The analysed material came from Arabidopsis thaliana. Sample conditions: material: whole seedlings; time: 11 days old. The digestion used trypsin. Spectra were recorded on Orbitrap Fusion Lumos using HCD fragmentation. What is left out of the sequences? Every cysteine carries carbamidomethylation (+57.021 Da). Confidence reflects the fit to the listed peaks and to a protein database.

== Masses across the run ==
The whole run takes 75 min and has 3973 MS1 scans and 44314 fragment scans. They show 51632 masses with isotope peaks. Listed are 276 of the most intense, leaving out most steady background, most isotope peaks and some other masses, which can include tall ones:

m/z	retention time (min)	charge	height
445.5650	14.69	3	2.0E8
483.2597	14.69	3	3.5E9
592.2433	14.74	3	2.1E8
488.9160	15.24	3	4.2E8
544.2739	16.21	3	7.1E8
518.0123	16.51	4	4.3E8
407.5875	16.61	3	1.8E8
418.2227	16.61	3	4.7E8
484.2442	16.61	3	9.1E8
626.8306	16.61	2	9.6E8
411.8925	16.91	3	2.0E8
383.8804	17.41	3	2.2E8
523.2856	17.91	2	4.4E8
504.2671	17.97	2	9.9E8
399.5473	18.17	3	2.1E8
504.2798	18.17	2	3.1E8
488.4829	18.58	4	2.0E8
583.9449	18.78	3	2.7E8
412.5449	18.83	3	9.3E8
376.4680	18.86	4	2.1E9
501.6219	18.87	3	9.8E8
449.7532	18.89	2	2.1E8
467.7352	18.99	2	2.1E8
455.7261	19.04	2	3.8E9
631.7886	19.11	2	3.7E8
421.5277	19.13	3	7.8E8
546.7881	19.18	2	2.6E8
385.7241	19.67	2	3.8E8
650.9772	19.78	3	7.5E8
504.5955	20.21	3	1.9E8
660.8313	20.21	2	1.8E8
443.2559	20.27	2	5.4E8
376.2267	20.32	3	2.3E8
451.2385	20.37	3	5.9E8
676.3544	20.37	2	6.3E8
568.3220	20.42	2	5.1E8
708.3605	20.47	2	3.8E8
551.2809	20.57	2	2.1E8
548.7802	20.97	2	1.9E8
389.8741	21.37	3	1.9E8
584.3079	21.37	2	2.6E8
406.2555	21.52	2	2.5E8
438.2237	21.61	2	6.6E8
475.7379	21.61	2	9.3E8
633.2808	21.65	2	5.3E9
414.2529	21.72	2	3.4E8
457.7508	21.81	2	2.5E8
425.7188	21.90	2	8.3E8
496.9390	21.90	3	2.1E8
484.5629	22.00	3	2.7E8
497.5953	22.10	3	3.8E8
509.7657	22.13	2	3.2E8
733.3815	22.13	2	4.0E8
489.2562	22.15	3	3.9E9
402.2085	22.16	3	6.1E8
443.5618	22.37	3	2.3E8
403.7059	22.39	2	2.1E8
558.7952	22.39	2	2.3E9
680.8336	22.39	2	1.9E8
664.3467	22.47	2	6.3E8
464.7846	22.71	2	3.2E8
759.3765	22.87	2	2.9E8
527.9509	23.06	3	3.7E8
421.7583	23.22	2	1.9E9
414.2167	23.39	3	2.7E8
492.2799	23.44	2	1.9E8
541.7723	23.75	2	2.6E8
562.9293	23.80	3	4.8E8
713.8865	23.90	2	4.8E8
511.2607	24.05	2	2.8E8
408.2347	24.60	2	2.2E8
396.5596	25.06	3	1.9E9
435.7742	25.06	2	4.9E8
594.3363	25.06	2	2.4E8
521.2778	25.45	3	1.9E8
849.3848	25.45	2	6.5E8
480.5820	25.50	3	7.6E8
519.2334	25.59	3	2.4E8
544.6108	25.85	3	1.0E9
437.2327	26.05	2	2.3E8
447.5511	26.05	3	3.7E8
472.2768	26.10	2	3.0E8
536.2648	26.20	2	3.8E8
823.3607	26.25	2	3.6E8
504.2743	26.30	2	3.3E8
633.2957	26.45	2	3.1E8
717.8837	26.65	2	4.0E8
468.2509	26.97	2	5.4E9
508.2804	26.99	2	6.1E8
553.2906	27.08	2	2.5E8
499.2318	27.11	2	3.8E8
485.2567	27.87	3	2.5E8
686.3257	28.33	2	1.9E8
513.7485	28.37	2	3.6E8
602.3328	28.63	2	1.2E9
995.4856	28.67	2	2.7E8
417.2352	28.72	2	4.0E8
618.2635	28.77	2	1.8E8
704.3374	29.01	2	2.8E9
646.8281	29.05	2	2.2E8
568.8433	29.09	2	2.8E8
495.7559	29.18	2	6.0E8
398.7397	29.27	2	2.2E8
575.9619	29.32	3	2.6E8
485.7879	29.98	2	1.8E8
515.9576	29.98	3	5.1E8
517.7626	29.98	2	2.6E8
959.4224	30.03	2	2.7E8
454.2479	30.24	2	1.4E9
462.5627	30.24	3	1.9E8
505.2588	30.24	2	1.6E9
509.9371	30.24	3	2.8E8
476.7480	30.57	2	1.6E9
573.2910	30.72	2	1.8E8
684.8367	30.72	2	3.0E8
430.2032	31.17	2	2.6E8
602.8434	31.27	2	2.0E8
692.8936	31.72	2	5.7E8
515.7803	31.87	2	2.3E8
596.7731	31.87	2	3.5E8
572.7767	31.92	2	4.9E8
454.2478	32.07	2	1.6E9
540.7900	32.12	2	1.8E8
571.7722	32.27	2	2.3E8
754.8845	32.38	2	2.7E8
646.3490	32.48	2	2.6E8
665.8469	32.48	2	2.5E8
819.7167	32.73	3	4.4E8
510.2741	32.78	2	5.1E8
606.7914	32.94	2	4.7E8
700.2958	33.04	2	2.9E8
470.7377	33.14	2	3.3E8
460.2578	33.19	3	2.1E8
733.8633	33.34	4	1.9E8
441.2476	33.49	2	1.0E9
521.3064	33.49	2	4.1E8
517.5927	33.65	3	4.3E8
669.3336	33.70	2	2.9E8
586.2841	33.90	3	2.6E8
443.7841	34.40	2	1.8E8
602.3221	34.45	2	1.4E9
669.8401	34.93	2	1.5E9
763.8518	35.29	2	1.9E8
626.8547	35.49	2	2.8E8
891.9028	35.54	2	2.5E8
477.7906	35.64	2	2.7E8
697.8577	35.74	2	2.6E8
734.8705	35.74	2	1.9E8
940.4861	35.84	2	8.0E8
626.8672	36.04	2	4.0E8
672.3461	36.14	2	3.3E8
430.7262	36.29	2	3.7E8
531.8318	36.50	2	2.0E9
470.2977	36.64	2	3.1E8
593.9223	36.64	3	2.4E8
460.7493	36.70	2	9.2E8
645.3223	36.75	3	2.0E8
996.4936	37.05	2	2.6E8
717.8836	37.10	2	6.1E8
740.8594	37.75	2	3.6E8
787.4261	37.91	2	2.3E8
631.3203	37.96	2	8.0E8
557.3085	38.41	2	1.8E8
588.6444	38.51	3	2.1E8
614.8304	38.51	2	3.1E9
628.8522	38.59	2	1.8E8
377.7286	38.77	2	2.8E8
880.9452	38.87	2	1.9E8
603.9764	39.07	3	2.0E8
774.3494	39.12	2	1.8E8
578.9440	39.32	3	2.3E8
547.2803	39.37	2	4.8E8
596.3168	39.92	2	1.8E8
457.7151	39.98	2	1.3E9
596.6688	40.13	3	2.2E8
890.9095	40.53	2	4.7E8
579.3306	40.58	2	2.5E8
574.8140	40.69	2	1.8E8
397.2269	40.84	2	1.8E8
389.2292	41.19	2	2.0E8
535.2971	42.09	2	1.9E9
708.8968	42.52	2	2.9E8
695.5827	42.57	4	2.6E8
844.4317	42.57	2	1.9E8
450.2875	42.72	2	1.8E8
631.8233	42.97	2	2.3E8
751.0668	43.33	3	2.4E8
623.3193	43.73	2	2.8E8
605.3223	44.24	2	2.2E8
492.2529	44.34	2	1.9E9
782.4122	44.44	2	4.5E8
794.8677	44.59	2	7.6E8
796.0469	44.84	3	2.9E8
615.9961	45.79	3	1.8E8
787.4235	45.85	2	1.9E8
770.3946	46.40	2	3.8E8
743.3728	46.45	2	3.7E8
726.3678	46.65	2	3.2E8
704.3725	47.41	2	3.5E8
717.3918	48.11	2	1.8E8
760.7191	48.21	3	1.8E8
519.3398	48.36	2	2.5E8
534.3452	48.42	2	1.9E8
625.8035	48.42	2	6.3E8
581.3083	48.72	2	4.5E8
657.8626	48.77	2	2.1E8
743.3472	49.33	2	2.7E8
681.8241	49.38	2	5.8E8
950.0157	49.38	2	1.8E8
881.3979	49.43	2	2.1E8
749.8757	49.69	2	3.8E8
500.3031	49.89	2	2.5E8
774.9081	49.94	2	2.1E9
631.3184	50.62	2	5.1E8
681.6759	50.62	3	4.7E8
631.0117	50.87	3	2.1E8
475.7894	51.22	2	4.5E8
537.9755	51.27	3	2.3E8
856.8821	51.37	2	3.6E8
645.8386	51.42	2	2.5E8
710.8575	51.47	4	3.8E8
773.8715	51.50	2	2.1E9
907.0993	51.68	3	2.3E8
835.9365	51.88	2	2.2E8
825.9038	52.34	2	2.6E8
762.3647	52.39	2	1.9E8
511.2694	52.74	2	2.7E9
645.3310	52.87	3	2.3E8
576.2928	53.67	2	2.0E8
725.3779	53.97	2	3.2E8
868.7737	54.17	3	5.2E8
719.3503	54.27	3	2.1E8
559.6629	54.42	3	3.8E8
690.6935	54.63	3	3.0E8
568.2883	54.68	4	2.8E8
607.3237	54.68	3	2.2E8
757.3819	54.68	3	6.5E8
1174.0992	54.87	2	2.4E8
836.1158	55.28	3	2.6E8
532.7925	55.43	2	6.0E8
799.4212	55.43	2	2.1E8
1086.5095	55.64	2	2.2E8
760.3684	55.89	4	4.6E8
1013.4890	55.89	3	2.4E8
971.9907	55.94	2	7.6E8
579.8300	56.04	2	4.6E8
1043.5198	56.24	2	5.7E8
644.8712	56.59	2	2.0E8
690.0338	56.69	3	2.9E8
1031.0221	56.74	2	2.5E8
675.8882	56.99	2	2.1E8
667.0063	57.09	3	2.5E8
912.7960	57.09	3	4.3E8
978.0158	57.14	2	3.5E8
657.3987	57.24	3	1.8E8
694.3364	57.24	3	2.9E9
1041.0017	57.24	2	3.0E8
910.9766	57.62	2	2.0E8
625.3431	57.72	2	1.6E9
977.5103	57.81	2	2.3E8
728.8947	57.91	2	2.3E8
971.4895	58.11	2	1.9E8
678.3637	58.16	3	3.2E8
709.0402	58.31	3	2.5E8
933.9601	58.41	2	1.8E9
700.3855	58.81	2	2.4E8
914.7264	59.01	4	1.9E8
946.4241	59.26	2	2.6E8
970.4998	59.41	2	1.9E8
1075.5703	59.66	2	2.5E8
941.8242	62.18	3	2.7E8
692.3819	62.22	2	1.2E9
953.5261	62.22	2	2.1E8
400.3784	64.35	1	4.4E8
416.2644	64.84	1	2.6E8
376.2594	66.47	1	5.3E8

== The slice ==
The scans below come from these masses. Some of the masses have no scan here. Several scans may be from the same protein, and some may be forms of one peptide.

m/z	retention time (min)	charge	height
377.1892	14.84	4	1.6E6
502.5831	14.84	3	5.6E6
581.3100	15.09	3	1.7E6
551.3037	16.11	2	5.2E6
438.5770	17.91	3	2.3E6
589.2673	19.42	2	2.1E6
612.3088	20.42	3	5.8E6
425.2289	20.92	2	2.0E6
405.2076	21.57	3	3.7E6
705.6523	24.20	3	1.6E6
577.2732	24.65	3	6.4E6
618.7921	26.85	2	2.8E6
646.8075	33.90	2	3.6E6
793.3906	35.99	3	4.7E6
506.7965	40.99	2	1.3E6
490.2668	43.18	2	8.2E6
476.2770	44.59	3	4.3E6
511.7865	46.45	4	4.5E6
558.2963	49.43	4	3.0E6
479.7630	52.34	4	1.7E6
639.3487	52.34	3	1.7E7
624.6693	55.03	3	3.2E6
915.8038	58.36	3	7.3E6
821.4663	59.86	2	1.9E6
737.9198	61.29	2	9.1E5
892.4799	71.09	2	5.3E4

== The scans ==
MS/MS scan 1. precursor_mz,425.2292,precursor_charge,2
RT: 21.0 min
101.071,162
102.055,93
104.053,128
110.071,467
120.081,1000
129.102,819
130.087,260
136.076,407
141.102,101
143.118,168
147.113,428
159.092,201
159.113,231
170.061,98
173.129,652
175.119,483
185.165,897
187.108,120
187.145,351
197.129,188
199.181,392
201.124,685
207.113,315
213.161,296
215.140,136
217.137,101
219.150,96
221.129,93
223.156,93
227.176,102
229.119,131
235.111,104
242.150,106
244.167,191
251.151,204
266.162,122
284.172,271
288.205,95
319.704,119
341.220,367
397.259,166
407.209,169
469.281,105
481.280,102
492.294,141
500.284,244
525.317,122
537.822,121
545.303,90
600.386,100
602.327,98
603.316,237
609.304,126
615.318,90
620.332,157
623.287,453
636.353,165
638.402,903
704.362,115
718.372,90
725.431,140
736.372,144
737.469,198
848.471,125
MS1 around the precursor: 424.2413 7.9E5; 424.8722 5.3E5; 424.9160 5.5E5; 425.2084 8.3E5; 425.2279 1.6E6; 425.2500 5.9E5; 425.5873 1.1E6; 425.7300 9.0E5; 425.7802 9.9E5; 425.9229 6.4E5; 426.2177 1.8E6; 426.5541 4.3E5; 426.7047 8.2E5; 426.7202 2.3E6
Potential peptides:
1. ILTDMTR 85%
2. something unlisted 15%
Source protein: Vesicle transport v-SNARE 11 (VTI11, Q9SEL6)
Marked peaks:
104.053	imm M
175.119	y1
199.181	a2
227.176	b2
407.209	y3
623.287	y5
718.372	y6-H2O
736.372	y6
Looks chimeric with: IVLQLHK [z=2] - y1 147.113, b2 213.161, y2 284.172, y3 397.259, y4 525.317, y5 638.402, y6 737.469

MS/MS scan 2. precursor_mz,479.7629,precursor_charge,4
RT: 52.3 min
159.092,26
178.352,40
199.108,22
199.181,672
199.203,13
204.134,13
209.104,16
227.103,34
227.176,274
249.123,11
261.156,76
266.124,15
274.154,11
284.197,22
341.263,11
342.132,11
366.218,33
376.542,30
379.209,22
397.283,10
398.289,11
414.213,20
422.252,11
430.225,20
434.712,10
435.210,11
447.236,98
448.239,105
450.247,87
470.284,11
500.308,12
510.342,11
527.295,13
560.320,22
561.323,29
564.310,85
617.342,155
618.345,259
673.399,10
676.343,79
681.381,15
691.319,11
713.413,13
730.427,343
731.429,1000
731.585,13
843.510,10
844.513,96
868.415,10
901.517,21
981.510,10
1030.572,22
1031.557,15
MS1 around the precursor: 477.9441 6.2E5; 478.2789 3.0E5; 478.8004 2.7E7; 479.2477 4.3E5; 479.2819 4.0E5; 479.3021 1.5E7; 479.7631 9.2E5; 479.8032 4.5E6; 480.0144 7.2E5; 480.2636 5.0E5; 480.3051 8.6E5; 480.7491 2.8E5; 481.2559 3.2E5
Potential peptides:
1. AHGLAPEIPEDLYHLIK 90%
Source protein: Small ribosomal subunit protein uS15z (RPS13A, P59223) (or a close relative)
Marked peaks:
209.104	b2
266.124	b3
274.154	b6^2+
376.542	y9^3+
379.209	b4
422.252	a5
450.247	b5
510.342	y4
564.310	y9^2+
673.399	y5
676.343	b7
901.517	y7

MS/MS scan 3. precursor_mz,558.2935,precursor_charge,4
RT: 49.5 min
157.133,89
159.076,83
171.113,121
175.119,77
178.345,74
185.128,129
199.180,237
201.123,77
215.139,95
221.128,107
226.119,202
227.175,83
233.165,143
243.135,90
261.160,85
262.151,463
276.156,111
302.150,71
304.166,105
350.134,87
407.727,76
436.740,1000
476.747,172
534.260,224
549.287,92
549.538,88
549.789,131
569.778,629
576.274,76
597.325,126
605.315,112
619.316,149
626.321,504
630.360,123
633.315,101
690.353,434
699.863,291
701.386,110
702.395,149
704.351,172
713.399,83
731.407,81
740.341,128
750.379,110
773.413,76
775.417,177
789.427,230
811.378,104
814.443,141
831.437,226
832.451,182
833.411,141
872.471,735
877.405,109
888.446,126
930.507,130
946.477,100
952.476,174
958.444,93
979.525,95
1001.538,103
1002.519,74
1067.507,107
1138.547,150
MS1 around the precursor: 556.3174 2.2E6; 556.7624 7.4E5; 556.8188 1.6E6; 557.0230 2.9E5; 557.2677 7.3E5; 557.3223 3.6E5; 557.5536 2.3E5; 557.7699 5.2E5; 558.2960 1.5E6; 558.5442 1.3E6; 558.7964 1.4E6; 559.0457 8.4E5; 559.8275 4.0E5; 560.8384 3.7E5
Potential peptides:
1. GIKPSFTTFLADYVANKDSR 99%
Source protein: At5g02050 (At5g02050, Q9LZM6)
Marked peaks:
157.133	int LA-CO
171.113	b2
175.119	y1
185.128	int LA
233.165	int FL-CO
261.160	int FL
262.151	y2
350.134	int ADY
407.727	b8-H2O^2+
476.747	y8^2+
534.260	y9^2+
569.778	y10^2+
619.316	y5
626.321	y11^2+
630.360	b6
690.353	y6
713.399	b7-H2O
731.407	b7
750.379	y13^2+
789.427	y7
814.443	b8-H2O
832.451	b8
952.476	y8
979.525	b9
1067.507	y9
1138.547	y10

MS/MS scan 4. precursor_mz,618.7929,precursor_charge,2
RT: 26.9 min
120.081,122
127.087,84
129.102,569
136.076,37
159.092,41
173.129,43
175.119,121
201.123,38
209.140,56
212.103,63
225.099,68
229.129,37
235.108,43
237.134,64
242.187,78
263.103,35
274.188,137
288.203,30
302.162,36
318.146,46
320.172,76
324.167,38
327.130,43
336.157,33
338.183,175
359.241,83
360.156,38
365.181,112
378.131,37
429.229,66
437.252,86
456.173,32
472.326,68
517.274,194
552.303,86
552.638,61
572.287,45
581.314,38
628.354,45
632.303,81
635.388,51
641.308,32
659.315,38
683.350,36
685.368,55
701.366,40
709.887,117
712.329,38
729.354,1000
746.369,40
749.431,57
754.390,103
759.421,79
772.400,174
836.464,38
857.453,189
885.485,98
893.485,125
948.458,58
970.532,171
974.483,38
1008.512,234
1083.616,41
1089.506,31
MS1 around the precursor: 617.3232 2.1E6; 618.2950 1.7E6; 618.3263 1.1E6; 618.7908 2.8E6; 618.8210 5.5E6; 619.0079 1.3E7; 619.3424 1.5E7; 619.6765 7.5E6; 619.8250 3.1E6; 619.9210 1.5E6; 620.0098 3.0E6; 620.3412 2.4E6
Potential peptides:
1. FDDLDENLQK 45%
2. something unlisted 55%
Source protein: At5g02050 (At5g02050, Q9LZM6), if the peptide is right
Marked peaks:
120.081	imm F
129.102	y1-H2O
235.108	a2
263.103	b2
378.131	b3
746.369	y6
974.483	y8
1089.506	y9

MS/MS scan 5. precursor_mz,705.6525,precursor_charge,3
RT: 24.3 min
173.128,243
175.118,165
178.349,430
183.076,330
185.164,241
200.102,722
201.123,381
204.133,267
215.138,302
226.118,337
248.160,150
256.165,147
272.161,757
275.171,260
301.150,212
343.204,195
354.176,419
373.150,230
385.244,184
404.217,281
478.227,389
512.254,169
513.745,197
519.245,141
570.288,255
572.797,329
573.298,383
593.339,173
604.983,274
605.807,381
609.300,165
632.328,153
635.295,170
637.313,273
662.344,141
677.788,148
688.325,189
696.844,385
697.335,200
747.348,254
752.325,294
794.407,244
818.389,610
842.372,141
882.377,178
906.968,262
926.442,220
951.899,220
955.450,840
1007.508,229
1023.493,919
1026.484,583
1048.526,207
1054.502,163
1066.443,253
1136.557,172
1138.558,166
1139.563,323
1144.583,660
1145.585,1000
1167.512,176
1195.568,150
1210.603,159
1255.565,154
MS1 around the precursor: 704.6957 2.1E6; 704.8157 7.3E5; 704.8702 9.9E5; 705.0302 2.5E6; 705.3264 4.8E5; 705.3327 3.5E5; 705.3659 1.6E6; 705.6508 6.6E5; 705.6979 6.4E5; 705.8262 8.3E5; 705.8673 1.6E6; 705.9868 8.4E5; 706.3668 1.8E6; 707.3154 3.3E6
Potential peptides:
1. VLGYNVDCKGDCVAQCTR 90%
Source protein: hypothetical protein (AT9943_LOCUS15100, A0A7G2EYH0)
Marked peaks:
175.118	y1
185.164	a2
635.295	y5
677.788	y11^2+
951.899	y16^2+
1066.443	y9

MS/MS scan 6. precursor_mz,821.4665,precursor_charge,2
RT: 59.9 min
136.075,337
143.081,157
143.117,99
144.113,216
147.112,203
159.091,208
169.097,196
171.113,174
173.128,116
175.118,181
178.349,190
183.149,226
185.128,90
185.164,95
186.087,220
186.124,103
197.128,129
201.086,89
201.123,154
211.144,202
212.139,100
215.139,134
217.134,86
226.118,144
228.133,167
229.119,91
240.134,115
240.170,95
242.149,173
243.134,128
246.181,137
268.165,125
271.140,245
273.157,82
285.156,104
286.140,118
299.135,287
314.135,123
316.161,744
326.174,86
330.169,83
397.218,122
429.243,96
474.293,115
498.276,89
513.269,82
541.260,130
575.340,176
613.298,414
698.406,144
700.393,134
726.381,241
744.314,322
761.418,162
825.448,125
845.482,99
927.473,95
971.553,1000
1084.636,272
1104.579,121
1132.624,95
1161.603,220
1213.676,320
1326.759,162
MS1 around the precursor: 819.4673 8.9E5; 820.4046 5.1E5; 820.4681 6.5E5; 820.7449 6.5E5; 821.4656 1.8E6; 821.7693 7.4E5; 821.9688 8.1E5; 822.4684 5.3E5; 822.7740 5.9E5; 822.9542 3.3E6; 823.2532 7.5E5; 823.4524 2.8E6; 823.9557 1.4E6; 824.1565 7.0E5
Potential peptides: unidentified

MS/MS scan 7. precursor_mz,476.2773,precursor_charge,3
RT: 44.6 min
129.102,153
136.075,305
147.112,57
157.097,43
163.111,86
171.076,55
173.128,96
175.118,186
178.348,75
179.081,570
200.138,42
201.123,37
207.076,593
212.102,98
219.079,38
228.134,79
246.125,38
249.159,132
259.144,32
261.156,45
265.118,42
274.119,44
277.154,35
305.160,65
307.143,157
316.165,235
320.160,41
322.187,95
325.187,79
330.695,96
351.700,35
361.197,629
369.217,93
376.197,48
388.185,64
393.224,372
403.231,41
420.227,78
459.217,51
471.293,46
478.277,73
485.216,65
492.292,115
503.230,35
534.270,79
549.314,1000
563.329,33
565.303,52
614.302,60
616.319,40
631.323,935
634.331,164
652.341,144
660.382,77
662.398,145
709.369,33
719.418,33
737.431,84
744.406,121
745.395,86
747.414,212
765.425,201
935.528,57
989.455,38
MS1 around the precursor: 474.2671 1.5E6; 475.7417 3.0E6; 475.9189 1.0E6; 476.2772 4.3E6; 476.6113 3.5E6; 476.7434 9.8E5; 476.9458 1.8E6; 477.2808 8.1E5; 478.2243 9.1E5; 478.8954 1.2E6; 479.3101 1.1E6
Potential peptides:
1. LNIHSSLIGVAFR 99%
Source protein: hypothetical protein (AXX17_At3g17720, A0A384KE43)
Marked peaks:
175.118	y1
200.138	a2
228.134	b2
305.160	y2-NH3
322.187	y2
376.197	y3-NH3
393.224	y3
478.277	b4
492.292	y4
549.314	y5
565.303	b5
634.331	b6-H2O
652.341	b6
662.398	y6
737.431	a7
747.414	b7-H2O
765.425	b7
935.528	b9

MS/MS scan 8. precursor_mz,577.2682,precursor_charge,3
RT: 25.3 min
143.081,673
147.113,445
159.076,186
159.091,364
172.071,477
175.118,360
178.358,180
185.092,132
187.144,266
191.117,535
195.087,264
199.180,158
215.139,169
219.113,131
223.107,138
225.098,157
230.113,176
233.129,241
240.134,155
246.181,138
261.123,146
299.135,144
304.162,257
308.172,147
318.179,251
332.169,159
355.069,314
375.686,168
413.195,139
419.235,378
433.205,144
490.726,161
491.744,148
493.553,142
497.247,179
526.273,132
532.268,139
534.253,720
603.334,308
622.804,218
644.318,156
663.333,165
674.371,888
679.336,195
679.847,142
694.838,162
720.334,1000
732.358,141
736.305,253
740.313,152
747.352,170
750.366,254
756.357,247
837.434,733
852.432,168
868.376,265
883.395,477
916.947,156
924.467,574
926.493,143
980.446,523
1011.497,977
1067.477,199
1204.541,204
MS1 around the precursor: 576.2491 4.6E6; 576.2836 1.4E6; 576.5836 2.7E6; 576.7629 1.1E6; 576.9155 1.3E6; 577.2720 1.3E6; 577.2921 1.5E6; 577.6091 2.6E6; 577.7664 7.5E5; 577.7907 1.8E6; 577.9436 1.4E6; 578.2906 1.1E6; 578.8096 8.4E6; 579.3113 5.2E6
Potential peptides:
1. AFGHIHSPYWTEER 90%
Source protein: hypothetical protein (AT9943_LOCUS15100, A0A7G2EYH0)
Marked peaks:
159.091	imm W
175.118	y1
191.117	a2
219.113	b2
304.162	y2
308.172	int GHI
332.169	b6^2+
375.686	b7^2+
413.195	b4
433.205	y3
490.726	y7^2+
526.273	b5
534.253	y4
663.333	b6
720.334	y5
732.358	b7-H2O
747.352	y12-H2O^2+
750.366	b7
756.357	y12^2+
883.395	y6
980.446	y7
1067.477	y8
1204.541	y9

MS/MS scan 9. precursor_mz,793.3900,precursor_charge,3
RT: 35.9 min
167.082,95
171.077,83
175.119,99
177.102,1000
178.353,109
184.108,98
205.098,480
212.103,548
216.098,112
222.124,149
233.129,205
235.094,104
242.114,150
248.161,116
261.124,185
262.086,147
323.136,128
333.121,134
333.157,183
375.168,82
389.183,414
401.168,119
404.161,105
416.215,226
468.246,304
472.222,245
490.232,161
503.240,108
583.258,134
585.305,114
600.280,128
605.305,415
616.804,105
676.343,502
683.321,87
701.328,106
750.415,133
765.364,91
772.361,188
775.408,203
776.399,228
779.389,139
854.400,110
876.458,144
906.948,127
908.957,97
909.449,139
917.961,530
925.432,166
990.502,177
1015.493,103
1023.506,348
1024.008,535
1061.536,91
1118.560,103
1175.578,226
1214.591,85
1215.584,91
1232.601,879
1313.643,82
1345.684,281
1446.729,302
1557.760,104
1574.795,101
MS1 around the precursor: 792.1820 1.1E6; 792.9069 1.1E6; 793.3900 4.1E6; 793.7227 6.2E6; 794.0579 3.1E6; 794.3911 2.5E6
Potential peptides:
1. GFQPNPYQTLGGGANTVAHGYTK 99%
Source protein: Aquaporin PIP1-3 (PIP1-3, Q08733)
Marked peaks:
177.102	a2
184.108	int PN-CO
205.098	b2
212.103	int PN
216.098	int NT
233.129	int PY-CO
248.161	y2
261.124	int PY
333.157	b3
375.168	int NPY
389.183	int PYQ
468.246	y4
472.222	int PNPY
490.232	int PYQT
600.280	int PNPYQ
605.305	y5
616.804	y13^2+
676.343	y6
701.328	int PNPYQT
775.408	y7
779.389	y16-NH3^2+
876.458	y8
908.957	y18-H2O^2+
909.449	y18-NH3^2+
917.961	y18^2+
990.502	y9
1023.506	y20^2+
1024.008	y20^2+ iso1
1061.536	y10
1118.560	y11
1175.578	y12
1214.591	y13-H2O
1215.584	y13-NH3
1232.601	y13
1345.684	y14
1446.729	y15
1557.760	y16-NH3
1574.795	y16

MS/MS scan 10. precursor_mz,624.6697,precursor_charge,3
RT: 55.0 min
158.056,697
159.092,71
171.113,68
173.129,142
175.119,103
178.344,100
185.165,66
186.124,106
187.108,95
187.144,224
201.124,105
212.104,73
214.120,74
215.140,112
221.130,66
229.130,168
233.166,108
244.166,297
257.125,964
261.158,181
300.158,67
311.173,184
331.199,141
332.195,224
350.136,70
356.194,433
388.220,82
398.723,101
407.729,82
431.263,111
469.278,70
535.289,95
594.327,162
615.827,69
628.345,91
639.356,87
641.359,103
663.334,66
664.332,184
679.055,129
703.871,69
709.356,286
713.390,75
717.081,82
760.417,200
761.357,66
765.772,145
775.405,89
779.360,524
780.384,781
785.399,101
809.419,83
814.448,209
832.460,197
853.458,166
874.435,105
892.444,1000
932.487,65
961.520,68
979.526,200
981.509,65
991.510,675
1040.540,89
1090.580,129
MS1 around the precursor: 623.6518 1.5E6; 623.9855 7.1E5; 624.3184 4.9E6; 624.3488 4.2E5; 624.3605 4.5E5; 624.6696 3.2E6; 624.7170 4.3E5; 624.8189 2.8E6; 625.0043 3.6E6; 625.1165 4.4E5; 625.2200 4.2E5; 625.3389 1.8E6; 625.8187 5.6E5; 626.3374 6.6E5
Against scan 3, the neutral mass is about 358.16 Da lighter. Shared peaks include that scan's b2, b8 and b9. Moved by the same mass: that scan's y5 to 261.158 (y2 here), y6 to 332.195 (y3 here), y7 to 431.263 (y4 here), y8 to 594.327 (y5 here), y9 to 709.356 (y6 here).
Potential peptides:
1. GIKPSFTTFLADYVANK 99%
Source protein: At5g02050 (At5g02050, Q9LZM6)
Marked peaks:
171.113	b2
261.158	y2
300.158	int LAD
332.195	y3
350.136	int ADY
407.729	b8-H2O^2+
431.263	y4
594.327	y5
709.356	y6
713.390	b7-H2O
780.384	y7
814.448	b8-H2O
832.460	b8
961.520	b9-H2O
979.526	b9
1040.540	y9

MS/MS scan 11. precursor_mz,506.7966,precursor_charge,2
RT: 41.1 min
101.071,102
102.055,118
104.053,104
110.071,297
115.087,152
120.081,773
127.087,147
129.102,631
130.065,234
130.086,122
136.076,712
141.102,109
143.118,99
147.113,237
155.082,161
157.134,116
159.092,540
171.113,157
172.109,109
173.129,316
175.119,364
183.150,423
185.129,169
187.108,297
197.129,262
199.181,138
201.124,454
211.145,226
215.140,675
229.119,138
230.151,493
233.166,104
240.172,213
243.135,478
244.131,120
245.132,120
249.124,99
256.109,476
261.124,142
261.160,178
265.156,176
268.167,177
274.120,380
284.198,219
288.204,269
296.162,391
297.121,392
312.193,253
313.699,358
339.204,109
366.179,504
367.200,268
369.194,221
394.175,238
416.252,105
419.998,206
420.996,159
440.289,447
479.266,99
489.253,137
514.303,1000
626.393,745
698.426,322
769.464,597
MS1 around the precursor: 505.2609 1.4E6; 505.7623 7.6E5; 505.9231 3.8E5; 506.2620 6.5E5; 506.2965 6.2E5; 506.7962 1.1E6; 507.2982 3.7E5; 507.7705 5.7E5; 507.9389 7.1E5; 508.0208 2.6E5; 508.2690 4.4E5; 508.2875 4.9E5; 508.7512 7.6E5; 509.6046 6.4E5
Potential peptides:
1. ELAALPELR with an M+1 precursor 75%
2. WSIPITKPA 20%
Different peptides fit this precursor.
Marked peaks for the leading candidate:
102.055	a1
175.119	y1
215.140	a2
243.135	b2
288.204	y2
296.162	b3-H2O
367.200	b4-H2O
514.303	y4
698.426	y6
769.464	y7

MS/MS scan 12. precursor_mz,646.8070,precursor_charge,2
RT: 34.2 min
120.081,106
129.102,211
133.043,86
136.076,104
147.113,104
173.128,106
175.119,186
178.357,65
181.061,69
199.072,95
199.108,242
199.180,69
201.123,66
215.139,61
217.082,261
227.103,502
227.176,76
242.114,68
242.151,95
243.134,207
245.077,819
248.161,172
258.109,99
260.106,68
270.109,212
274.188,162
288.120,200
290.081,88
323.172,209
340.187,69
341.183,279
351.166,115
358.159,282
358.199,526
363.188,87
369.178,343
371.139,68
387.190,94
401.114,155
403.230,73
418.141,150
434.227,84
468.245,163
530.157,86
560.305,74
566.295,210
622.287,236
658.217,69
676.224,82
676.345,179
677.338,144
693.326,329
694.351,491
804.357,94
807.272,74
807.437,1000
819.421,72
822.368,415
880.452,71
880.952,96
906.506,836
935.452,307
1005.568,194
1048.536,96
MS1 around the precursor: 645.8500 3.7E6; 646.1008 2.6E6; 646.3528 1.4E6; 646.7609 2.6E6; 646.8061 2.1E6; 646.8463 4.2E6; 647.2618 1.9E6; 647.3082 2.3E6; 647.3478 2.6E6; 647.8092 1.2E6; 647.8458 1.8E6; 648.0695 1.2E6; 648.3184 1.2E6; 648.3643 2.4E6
Potential peptides:
1. DELLEAGMADTK 99%
Source protein: Vesicle transport v-SNARE 11 (VTI11, Q9SEL6)
Marked peaks:
129.102	y1-H2O
147.113	y1
217.082	a2
245.077	b2
248.161	y2
258.109	int EAG
260.106	int AGM
358.159	b3
363.188	y3
434.227	y4
622.287	y6
693.326	y7
804.357	y8-H2O
822.368	y8
935.452	y9
1048.536	y10
Looks chimeric with: EGTVVLQYEVR [z=2] - y1 175.119, y2 274.188, b3 288.120, b4 387.190, y3 403.230, y4 566.295, y5 694.351, y6 807.437, y7 906.506, y8 1005.568

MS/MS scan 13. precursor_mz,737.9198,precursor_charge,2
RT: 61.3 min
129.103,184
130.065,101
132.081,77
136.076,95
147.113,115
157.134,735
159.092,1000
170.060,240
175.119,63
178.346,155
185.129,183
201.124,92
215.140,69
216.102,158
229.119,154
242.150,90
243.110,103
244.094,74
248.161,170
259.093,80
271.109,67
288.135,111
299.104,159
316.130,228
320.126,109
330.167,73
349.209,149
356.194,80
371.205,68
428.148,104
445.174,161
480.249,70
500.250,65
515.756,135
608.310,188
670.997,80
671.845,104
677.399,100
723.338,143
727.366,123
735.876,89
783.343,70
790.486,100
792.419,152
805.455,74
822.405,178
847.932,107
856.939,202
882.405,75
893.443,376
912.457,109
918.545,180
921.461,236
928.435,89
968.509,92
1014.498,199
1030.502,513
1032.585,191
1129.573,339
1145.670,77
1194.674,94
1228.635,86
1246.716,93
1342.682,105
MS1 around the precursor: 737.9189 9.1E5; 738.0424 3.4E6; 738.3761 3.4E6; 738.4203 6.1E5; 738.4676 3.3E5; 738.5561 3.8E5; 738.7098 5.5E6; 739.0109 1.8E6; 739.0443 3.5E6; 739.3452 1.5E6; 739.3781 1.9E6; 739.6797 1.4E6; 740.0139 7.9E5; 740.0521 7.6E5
Potential peptides:
1. VETLNQILEFLR 90%
Source protein: hypothetical protein (AT9943_LOCUS15100, A0A7G2EYH0)
Marked peaks:
175.119	y1
201.124	a2
229.119	b2
330.167	b3
677.399	y5
790.486	y6
918.545	y7
1032.585	y8
1145.670	y9
1246.716	y10

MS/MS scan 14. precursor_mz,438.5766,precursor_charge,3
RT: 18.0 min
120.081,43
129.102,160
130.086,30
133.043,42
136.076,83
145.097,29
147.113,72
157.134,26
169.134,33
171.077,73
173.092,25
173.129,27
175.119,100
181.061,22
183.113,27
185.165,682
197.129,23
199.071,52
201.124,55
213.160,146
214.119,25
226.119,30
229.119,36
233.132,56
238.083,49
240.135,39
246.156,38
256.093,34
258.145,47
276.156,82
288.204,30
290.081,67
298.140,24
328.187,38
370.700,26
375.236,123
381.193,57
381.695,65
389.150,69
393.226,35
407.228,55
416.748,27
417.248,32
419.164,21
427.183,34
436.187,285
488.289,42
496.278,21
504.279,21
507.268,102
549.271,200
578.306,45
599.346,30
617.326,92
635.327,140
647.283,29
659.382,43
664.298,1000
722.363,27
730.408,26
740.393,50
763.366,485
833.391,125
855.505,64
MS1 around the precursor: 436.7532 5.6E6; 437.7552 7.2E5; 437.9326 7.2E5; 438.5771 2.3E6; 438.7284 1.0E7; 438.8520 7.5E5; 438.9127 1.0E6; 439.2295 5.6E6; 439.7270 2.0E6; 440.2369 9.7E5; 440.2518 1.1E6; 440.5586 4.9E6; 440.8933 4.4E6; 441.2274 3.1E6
Potential peptides:
1. NSEKPVGNISLR 90%
Source protein: SNF1-related protein kinase regulatory subunit gamma-1 (KING1, Q8LBB2)
Marked peaks:
175.119	y1
288.204	y2
375.236	y3
659.382	y6
855.505	y8

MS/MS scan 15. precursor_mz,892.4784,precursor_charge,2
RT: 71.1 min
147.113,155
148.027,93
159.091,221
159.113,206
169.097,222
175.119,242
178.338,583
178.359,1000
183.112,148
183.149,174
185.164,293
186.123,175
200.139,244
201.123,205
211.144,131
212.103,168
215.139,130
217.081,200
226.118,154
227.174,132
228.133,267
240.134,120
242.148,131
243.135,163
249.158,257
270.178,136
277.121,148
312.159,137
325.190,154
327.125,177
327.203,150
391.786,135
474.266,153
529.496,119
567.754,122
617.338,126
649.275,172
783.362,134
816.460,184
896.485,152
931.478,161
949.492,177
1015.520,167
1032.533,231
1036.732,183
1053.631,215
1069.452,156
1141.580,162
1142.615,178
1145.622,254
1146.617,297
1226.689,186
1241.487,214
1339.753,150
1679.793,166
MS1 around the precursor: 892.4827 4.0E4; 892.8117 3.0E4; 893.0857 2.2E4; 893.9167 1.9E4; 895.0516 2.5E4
Potential peptides: unidentified

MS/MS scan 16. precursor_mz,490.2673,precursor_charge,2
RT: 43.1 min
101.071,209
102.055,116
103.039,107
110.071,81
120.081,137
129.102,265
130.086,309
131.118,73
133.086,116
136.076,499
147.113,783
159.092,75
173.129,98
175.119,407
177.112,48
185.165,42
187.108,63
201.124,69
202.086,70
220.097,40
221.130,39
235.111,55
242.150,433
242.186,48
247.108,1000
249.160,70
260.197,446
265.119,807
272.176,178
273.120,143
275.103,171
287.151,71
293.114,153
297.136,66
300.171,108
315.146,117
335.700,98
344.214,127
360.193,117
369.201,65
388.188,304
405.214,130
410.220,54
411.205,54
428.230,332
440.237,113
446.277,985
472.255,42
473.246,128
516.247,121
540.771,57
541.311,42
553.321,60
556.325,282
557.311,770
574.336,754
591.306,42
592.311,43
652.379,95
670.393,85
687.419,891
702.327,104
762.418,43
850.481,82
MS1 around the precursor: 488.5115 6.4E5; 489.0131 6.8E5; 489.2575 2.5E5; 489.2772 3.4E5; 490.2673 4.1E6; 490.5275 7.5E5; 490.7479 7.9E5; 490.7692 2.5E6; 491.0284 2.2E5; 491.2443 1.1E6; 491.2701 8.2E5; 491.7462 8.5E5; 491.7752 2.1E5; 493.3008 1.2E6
Potential peptides:
1. EYLQWLK 99%
Source protein: At5g02050 (At5g02050, Q9LZM6)
Marked peaks:
101.071	imm Q
102.055	a1
129.102	y1-H2O
130.086	y1-NH3
136.076	imm Y
147.113	y1
159.092	imm W
242.150	int LQ
242.186	y2-H2O
260.197	y2
265.119	a2
272.176	int WL-CO
275.103	b2-H2O
287.151	int QW-CO
293.114	b2
300.171	int WL
315.146	int QW
335.700	y5-NH3^2+
344.214	y5^2+
388.188	b3-H2O
405.214	int YLQ
428.230	int LQW
446.277	y3
516.247	b4-H2O
541.311	int LQWL
556.325	y4-H2O
557.311	y4-NH3
574.336	y4
670.393	y5-NH3
687.419	y5
702.327	b5-H2O
850.481	y6

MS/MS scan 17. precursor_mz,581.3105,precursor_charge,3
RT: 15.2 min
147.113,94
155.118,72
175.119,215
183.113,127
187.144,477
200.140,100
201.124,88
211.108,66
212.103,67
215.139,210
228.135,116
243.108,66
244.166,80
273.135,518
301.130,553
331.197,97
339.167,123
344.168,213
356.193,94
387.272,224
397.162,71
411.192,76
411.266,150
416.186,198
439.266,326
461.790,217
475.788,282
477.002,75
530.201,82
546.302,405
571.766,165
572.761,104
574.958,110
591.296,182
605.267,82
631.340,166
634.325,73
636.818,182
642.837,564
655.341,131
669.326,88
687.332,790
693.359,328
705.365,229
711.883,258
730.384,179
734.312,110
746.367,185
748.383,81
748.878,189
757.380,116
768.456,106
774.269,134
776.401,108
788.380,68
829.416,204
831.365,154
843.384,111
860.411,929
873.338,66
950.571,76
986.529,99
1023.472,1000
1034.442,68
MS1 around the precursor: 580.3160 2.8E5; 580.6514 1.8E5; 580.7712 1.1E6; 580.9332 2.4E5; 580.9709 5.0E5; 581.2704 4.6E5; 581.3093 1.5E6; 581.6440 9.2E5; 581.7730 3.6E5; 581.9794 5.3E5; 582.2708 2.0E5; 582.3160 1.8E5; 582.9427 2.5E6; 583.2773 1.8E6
Potential peptides:
1. LNQTPNSPLAGGSSGGRK with an M+1 precursor 80%
2. something unlisted 20%
Source protein: Probable 2-carboxy-D-arabinitol-1-phosphatase (At5g22620, Q9FNJ9), if the peptide is right
Marked peaks:
147.113	y1
200.140	a2
211.108	b2-NH3
228.135	b2
339.167	b3-NH3
356.193	b3
634.325	y14-NH3^2+
642.837	y14^2+
693.359	y15^2+
705.365	y8
748.383	y16-H2O^2+
748.878	y16-NH3^2+
776.401	y9
986.529	y11

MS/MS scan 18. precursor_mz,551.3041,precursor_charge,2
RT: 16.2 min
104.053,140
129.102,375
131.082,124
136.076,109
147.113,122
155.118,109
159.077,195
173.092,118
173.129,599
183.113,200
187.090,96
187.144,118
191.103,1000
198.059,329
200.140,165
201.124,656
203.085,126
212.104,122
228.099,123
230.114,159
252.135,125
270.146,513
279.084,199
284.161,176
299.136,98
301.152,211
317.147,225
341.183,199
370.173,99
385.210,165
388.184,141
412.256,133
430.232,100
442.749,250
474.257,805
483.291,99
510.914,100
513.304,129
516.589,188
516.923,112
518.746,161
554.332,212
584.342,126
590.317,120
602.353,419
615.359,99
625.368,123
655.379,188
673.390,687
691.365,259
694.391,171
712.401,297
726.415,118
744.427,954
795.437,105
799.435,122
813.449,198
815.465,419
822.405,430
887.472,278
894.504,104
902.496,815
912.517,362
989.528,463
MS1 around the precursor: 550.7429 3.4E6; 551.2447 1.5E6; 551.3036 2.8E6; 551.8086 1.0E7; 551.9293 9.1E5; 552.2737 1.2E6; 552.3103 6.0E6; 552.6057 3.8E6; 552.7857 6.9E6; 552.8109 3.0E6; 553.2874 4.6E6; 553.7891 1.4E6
Potential peptides:
1. ITSGQLNAAAR 50%
2. something unlisted 50%
Source protein: Vesicle transport v-SNARE 11 (VTI11, Q9SEL6), if the peptide is right
Marked peaks:
187.144	a2
284.161	b3-H2O
341.183	b4-H2O
615.359	y6
887.472	y9
Looks chimeric with: LSSAAAKPSVTA [z=2] - y2 191.103, b2 201.124, b5 430.232, y5 474.257, y6 602.353, y7 673.390, b8 726.415, y8 744.427, b9 813.449, y9 815.465, y10 902.496, b10 912.517, y11 989.528

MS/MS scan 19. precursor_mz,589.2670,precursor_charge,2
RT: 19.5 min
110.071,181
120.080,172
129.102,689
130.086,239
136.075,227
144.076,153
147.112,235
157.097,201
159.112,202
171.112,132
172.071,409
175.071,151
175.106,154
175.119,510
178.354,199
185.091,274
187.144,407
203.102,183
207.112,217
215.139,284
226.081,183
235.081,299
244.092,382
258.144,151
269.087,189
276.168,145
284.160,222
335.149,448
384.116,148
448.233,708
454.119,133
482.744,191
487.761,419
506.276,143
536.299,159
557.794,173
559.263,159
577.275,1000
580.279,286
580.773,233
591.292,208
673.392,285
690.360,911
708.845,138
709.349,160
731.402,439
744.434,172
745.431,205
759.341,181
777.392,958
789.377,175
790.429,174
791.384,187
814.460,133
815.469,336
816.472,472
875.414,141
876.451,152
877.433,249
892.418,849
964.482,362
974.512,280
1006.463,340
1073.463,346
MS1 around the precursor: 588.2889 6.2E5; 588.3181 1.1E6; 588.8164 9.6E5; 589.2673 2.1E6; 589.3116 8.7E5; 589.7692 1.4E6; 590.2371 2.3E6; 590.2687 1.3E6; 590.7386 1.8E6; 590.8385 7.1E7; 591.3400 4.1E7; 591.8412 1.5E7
Potential peptides:
1. NGNDSLEICR 99%
Source protein: hypothetical protein (AT9943_LOCUS7852, A0A7G2EEC1)
Marked peaks:
144.076	a2
172.071	b2
175.119	y1
269.087	b3-NH3
335.149	y2
384.116	b4-NH3
448.233	y3
559.263	y4-H2O
577.275	y4
690.360	y5
777.392	y6
892.418	y7
1006.463	y8

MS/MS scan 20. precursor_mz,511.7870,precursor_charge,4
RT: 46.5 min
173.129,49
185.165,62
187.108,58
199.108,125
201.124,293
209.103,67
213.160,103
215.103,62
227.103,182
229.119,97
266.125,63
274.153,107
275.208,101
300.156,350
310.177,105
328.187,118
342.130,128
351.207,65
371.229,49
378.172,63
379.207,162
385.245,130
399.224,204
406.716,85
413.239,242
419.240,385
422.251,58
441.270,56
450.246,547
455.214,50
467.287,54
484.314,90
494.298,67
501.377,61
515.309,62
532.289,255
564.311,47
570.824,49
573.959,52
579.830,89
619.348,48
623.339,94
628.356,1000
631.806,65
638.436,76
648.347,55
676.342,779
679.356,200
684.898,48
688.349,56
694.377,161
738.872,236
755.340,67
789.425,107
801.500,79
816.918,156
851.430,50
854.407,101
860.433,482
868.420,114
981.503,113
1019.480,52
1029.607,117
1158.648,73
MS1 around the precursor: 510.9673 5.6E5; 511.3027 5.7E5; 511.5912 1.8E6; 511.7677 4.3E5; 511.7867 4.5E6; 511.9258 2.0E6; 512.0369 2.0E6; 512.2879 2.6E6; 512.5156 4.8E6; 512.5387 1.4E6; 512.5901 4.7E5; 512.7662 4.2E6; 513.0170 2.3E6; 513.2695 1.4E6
Compared with scan 2, this peptide measures about 128.10 Da heavier. Recurring here: that scan's b2, b3, b4, b5, b6^2+ and b7. Moved by the same mass, divided by the ion's charge: scan 2's y4 to 638.436 (y5 here), y5 to 801.500 (y6 here), y7 to 1029.607 (y8 here), y9^2+ to 628.356 (y10^2+ here), y9^3+ to 419.240 (y10^3+ here).
Potential peptides:
1. AHGLAPEIPEDLYHLIKK 99%
Source protein: Small ribosomal subunit protein uS15z (RPS13A, P59223) (or a close relative)
Marked peaks:
199.108	int PE-CO
201.124	int DL-CO
209.103	b2
227.103	int PE
229.119	int DL
266.125	b3
274.153	b6^2+
275.208	y2
342.130	int PED
379.207	b4
419.240	y10^3+
422.251	a5
450.246	b5
455.214	int IPED
501.377	y4
515.309	y8^2+
570.824	y9-H2O^2+
579.830	y9^2+
619.348	y10-H2O^2+
628.356	y10^2+
638.436	y5
648.347	a7
676.342	b7
684.898	y11^2+
755.340	int PEDLYH
789.425	b8
801.500	y6
1029.607	y8
1158.648	y9
Looks chimeric with: DRFLFCAEAIYK [z=3] - y2 310.177, y4 494.298, b4 532.289, y5 623.339, b5 679.356, y6 694.377, y7 854.407

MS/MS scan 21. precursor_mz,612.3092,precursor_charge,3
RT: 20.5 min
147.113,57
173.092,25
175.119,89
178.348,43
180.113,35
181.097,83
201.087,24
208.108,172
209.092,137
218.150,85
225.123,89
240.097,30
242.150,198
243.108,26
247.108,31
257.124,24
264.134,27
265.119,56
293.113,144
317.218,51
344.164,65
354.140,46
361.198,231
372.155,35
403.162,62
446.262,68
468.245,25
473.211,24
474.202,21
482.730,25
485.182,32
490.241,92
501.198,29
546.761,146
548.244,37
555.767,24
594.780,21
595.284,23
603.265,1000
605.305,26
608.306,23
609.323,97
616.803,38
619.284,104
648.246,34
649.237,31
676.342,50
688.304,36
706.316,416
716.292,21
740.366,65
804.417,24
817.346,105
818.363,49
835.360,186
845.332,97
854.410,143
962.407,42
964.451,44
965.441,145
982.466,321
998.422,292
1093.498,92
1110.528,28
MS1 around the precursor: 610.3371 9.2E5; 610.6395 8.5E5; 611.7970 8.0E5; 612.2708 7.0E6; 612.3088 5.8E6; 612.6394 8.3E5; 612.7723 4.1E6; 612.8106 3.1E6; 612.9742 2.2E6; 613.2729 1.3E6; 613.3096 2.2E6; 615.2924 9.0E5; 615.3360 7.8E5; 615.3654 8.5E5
Compared with scan 9, the neutral mass is about 543.24 Da lighter. The peaks in common include that scan's y4, y5, y6 and y13^2+.
Potential peptides:
1. PYQTLGGGANTVAHGYTK 70%
2. something unlisted 30%
Source protein: Aquaporin PIP1-3 (PIP1-3, Q08733) (or a close relative), if the peptide is right
Marked peaks:
147.113	y1
372.155	b3-NH3
468.245	y4
605.305	y5
616.803	y13^2+
676.342	y6

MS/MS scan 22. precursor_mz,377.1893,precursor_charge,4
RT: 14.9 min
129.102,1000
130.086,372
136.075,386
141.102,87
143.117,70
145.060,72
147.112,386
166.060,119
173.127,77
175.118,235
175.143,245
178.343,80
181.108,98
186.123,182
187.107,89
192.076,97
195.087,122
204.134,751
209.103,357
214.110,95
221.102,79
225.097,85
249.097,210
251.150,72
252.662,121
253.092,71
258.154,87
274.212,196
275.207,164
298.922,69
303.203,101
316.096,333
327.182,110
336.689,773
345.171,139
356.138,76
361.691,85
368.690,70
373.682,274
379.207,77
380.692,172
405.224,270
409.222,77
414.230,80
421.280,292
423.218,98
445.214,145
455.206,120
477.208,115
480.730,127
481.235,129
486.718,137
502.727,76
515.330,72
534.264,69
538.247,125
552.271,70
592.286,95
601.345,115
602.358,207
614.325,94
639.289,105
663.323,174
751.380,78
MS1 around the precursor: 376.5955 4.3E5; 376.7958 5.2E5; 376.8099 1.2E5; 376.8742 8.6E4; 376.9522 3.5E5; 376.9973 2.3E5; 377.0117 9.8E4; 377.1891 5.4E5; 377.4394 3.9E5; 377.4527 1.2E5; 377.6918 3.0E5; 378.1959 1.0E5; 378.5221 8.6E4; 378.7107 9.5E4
Potential peptides:
1. AHETLHGVDDNIGK 99%
Source protein: Vesicle transport v-SNARE 11 (VTI11, Q9SEL6)
Marked peaks:
129.102	y1-H2O
130.086	y1-NH3
147.112	y1
181.108	a2
186.123	y2-H2O
187.107	y2-NH3
204.134	y2
209.103	b2
345.171	b6^2+
373.682	b7^2+
380.692	y7^2+
409.222	int TLHG
414.230	y4-NH3
423.218	b8^2+
480.730	b9^2+
481.235	b9^2+ iso1
534.264	b5-H2O
538.247	b10^2+
552.271	b5

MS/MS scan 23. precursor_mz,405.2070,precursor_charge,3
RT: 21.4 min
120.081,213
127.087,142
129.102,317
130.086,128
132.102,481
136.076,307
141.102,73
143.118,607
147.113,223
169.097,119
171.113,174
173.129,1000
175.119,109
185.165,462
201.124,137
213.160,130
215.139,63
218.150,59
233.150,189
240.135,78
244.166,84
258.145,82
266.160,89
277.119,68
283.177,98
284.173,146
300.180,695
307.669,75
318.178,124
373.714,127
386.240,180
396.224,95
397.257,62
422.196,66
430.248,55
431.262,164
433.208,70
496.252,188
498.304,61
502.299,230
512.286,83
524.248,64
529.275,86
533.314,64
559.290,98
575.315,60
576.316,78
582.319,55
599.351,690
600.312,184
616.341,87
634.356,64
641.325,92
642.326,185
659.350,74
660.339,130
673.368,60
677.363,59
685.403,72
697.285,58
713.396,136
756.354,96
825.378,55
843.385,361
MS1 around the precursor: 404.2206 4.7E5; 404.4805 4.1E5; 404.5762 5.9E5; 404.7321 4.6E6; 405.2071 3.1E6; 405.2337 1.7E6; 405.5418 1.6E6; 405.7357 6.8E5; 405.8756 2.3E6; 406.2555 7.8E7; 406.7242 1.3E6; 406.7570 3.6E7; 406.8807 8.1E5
Potential peptides:
1. SLGLSDEDLHK 99%
Source protein: hypothetical protein (AT9943_LOCUS15100, A0A7G2EYH0)
Marked peaks:
129.102	y1-H2O
130.086	y1-NH3
147.113	y1
173.129	a2
201.124	b2
240.135	b3-H2O
258.145	b3
266.160	y2-H2O
284.173	y2
397.257	y3
422.196	y7^2+
512.286	y4
641.325	y5
756.354	y6
825.378	y7-H2O
843.385	y7

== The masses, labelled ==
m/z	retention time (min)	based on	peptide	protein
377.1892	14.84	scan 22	AHETLHGVDDNIGK	VTI11
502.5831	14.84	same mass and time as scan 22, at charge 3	AHETLHGVDDNIGK	VTI11
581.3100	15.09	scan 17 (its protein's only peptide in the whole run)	LNQTPNSPLAGGSSGGRK with an M+1 precursor (uncertain)	At5g22620, if the peptide is right (rests on one peptide)
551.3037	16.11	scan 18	ITSGQLNAAAR (only a guess)	VTI11, if the peptide is right
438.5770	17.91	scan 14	NSEKPVGNISLR	KING1
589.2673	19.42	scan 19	NGNDSLEICR	hypothetical protein (A0A7G2EEC1)
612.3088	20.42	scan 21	PYQTLGGGANTVAHGYTK (uncertain)	PIP1-3 (or a close relative), if the peptide is right
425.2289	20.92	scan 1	ILTDMTR	VTI11
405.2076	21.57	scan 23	SLGLSDEDLHK	hypothetical protein (A0A7G2EYH0)
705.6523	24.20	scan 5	VLGYNVDCKGDCVAQCTR	hypothetical protein (A0A7G2EYH0)
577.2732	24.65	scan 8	AFGHIHSPYWTEER	hypothetical protein (A0A7G2EYH0)
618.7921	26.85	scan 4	FDDLDENLQK (only a guess)	At5g02050 (Q9LZM6), if the peptide is right
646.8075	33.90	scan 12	DELLEAGMADTK	VTI11
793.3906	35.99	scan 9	GFQPNPYQTLGGGANTVAHGYTK	PIP1-3
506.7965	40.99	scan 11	ELAALPELR with an M+1 precursor (uncertain)	-
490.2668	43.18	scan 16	EYLQWLK	At5g02050 (Q9LZM6)
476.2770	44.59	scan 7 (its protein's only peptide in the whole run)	LNIHSSLIGVAFR	hypothetical protein (A0A384KE43) (rests on one peptide)
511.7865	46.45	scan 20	AHGLAPEIPEDLYHLIKK	RPS13A (or a close relative)
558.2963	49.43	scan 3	GIKPSFTTFLADYVANKDSR	At5g02050 (Q9LZM6)
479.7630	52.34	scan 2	AHGLAPEIPEDLYHLIK	RPS13A (or a close relative)
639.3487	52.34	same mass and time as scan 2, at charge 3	AHGLAPEIPEDLYHLIK	RPS13A (or a close relative)
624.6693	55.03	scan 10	GIKPSFTTFLADYVANK	At5g02050 (Q9LZM6)
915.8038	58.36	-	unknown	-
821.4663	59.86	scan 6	unknown	-
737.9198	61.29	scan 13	VETLNQILEFLR	hypothetical protein (A0A7G2EYH0)
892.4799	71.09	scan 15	unknown	-

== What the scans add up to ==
- Scans 1, 12 and 22: 3 peptides of Vesicle transport v-SNARE 11 (VTI11, Q9SEL6). These scans cover residues 102-113, 168-181 and 185-191 of its 221 residues. Scan 18 may belong here too.
- Scans 2 and 20: 2 peptides of Small ribosomal subunit protein uS15z (RPS13A, P59223). These scans cover residues 77-94 of its 151 residues. Each could also come from a close relative.
- Scans 3, 10 and 16: 3 peptides of At5g02050 (At5g02050, Q9LZM6). These scans cover residues 233-259 of its 267 residues. Scan 4 may belong here too.
- Scans 5, 8, 13 and 23: 4 peptides of hypothetical protein (AT9943_LOCUS15100, A0A7G2EYH0). These scans cover residues 329-342, 349-371 and 416-433 of its 438 residues.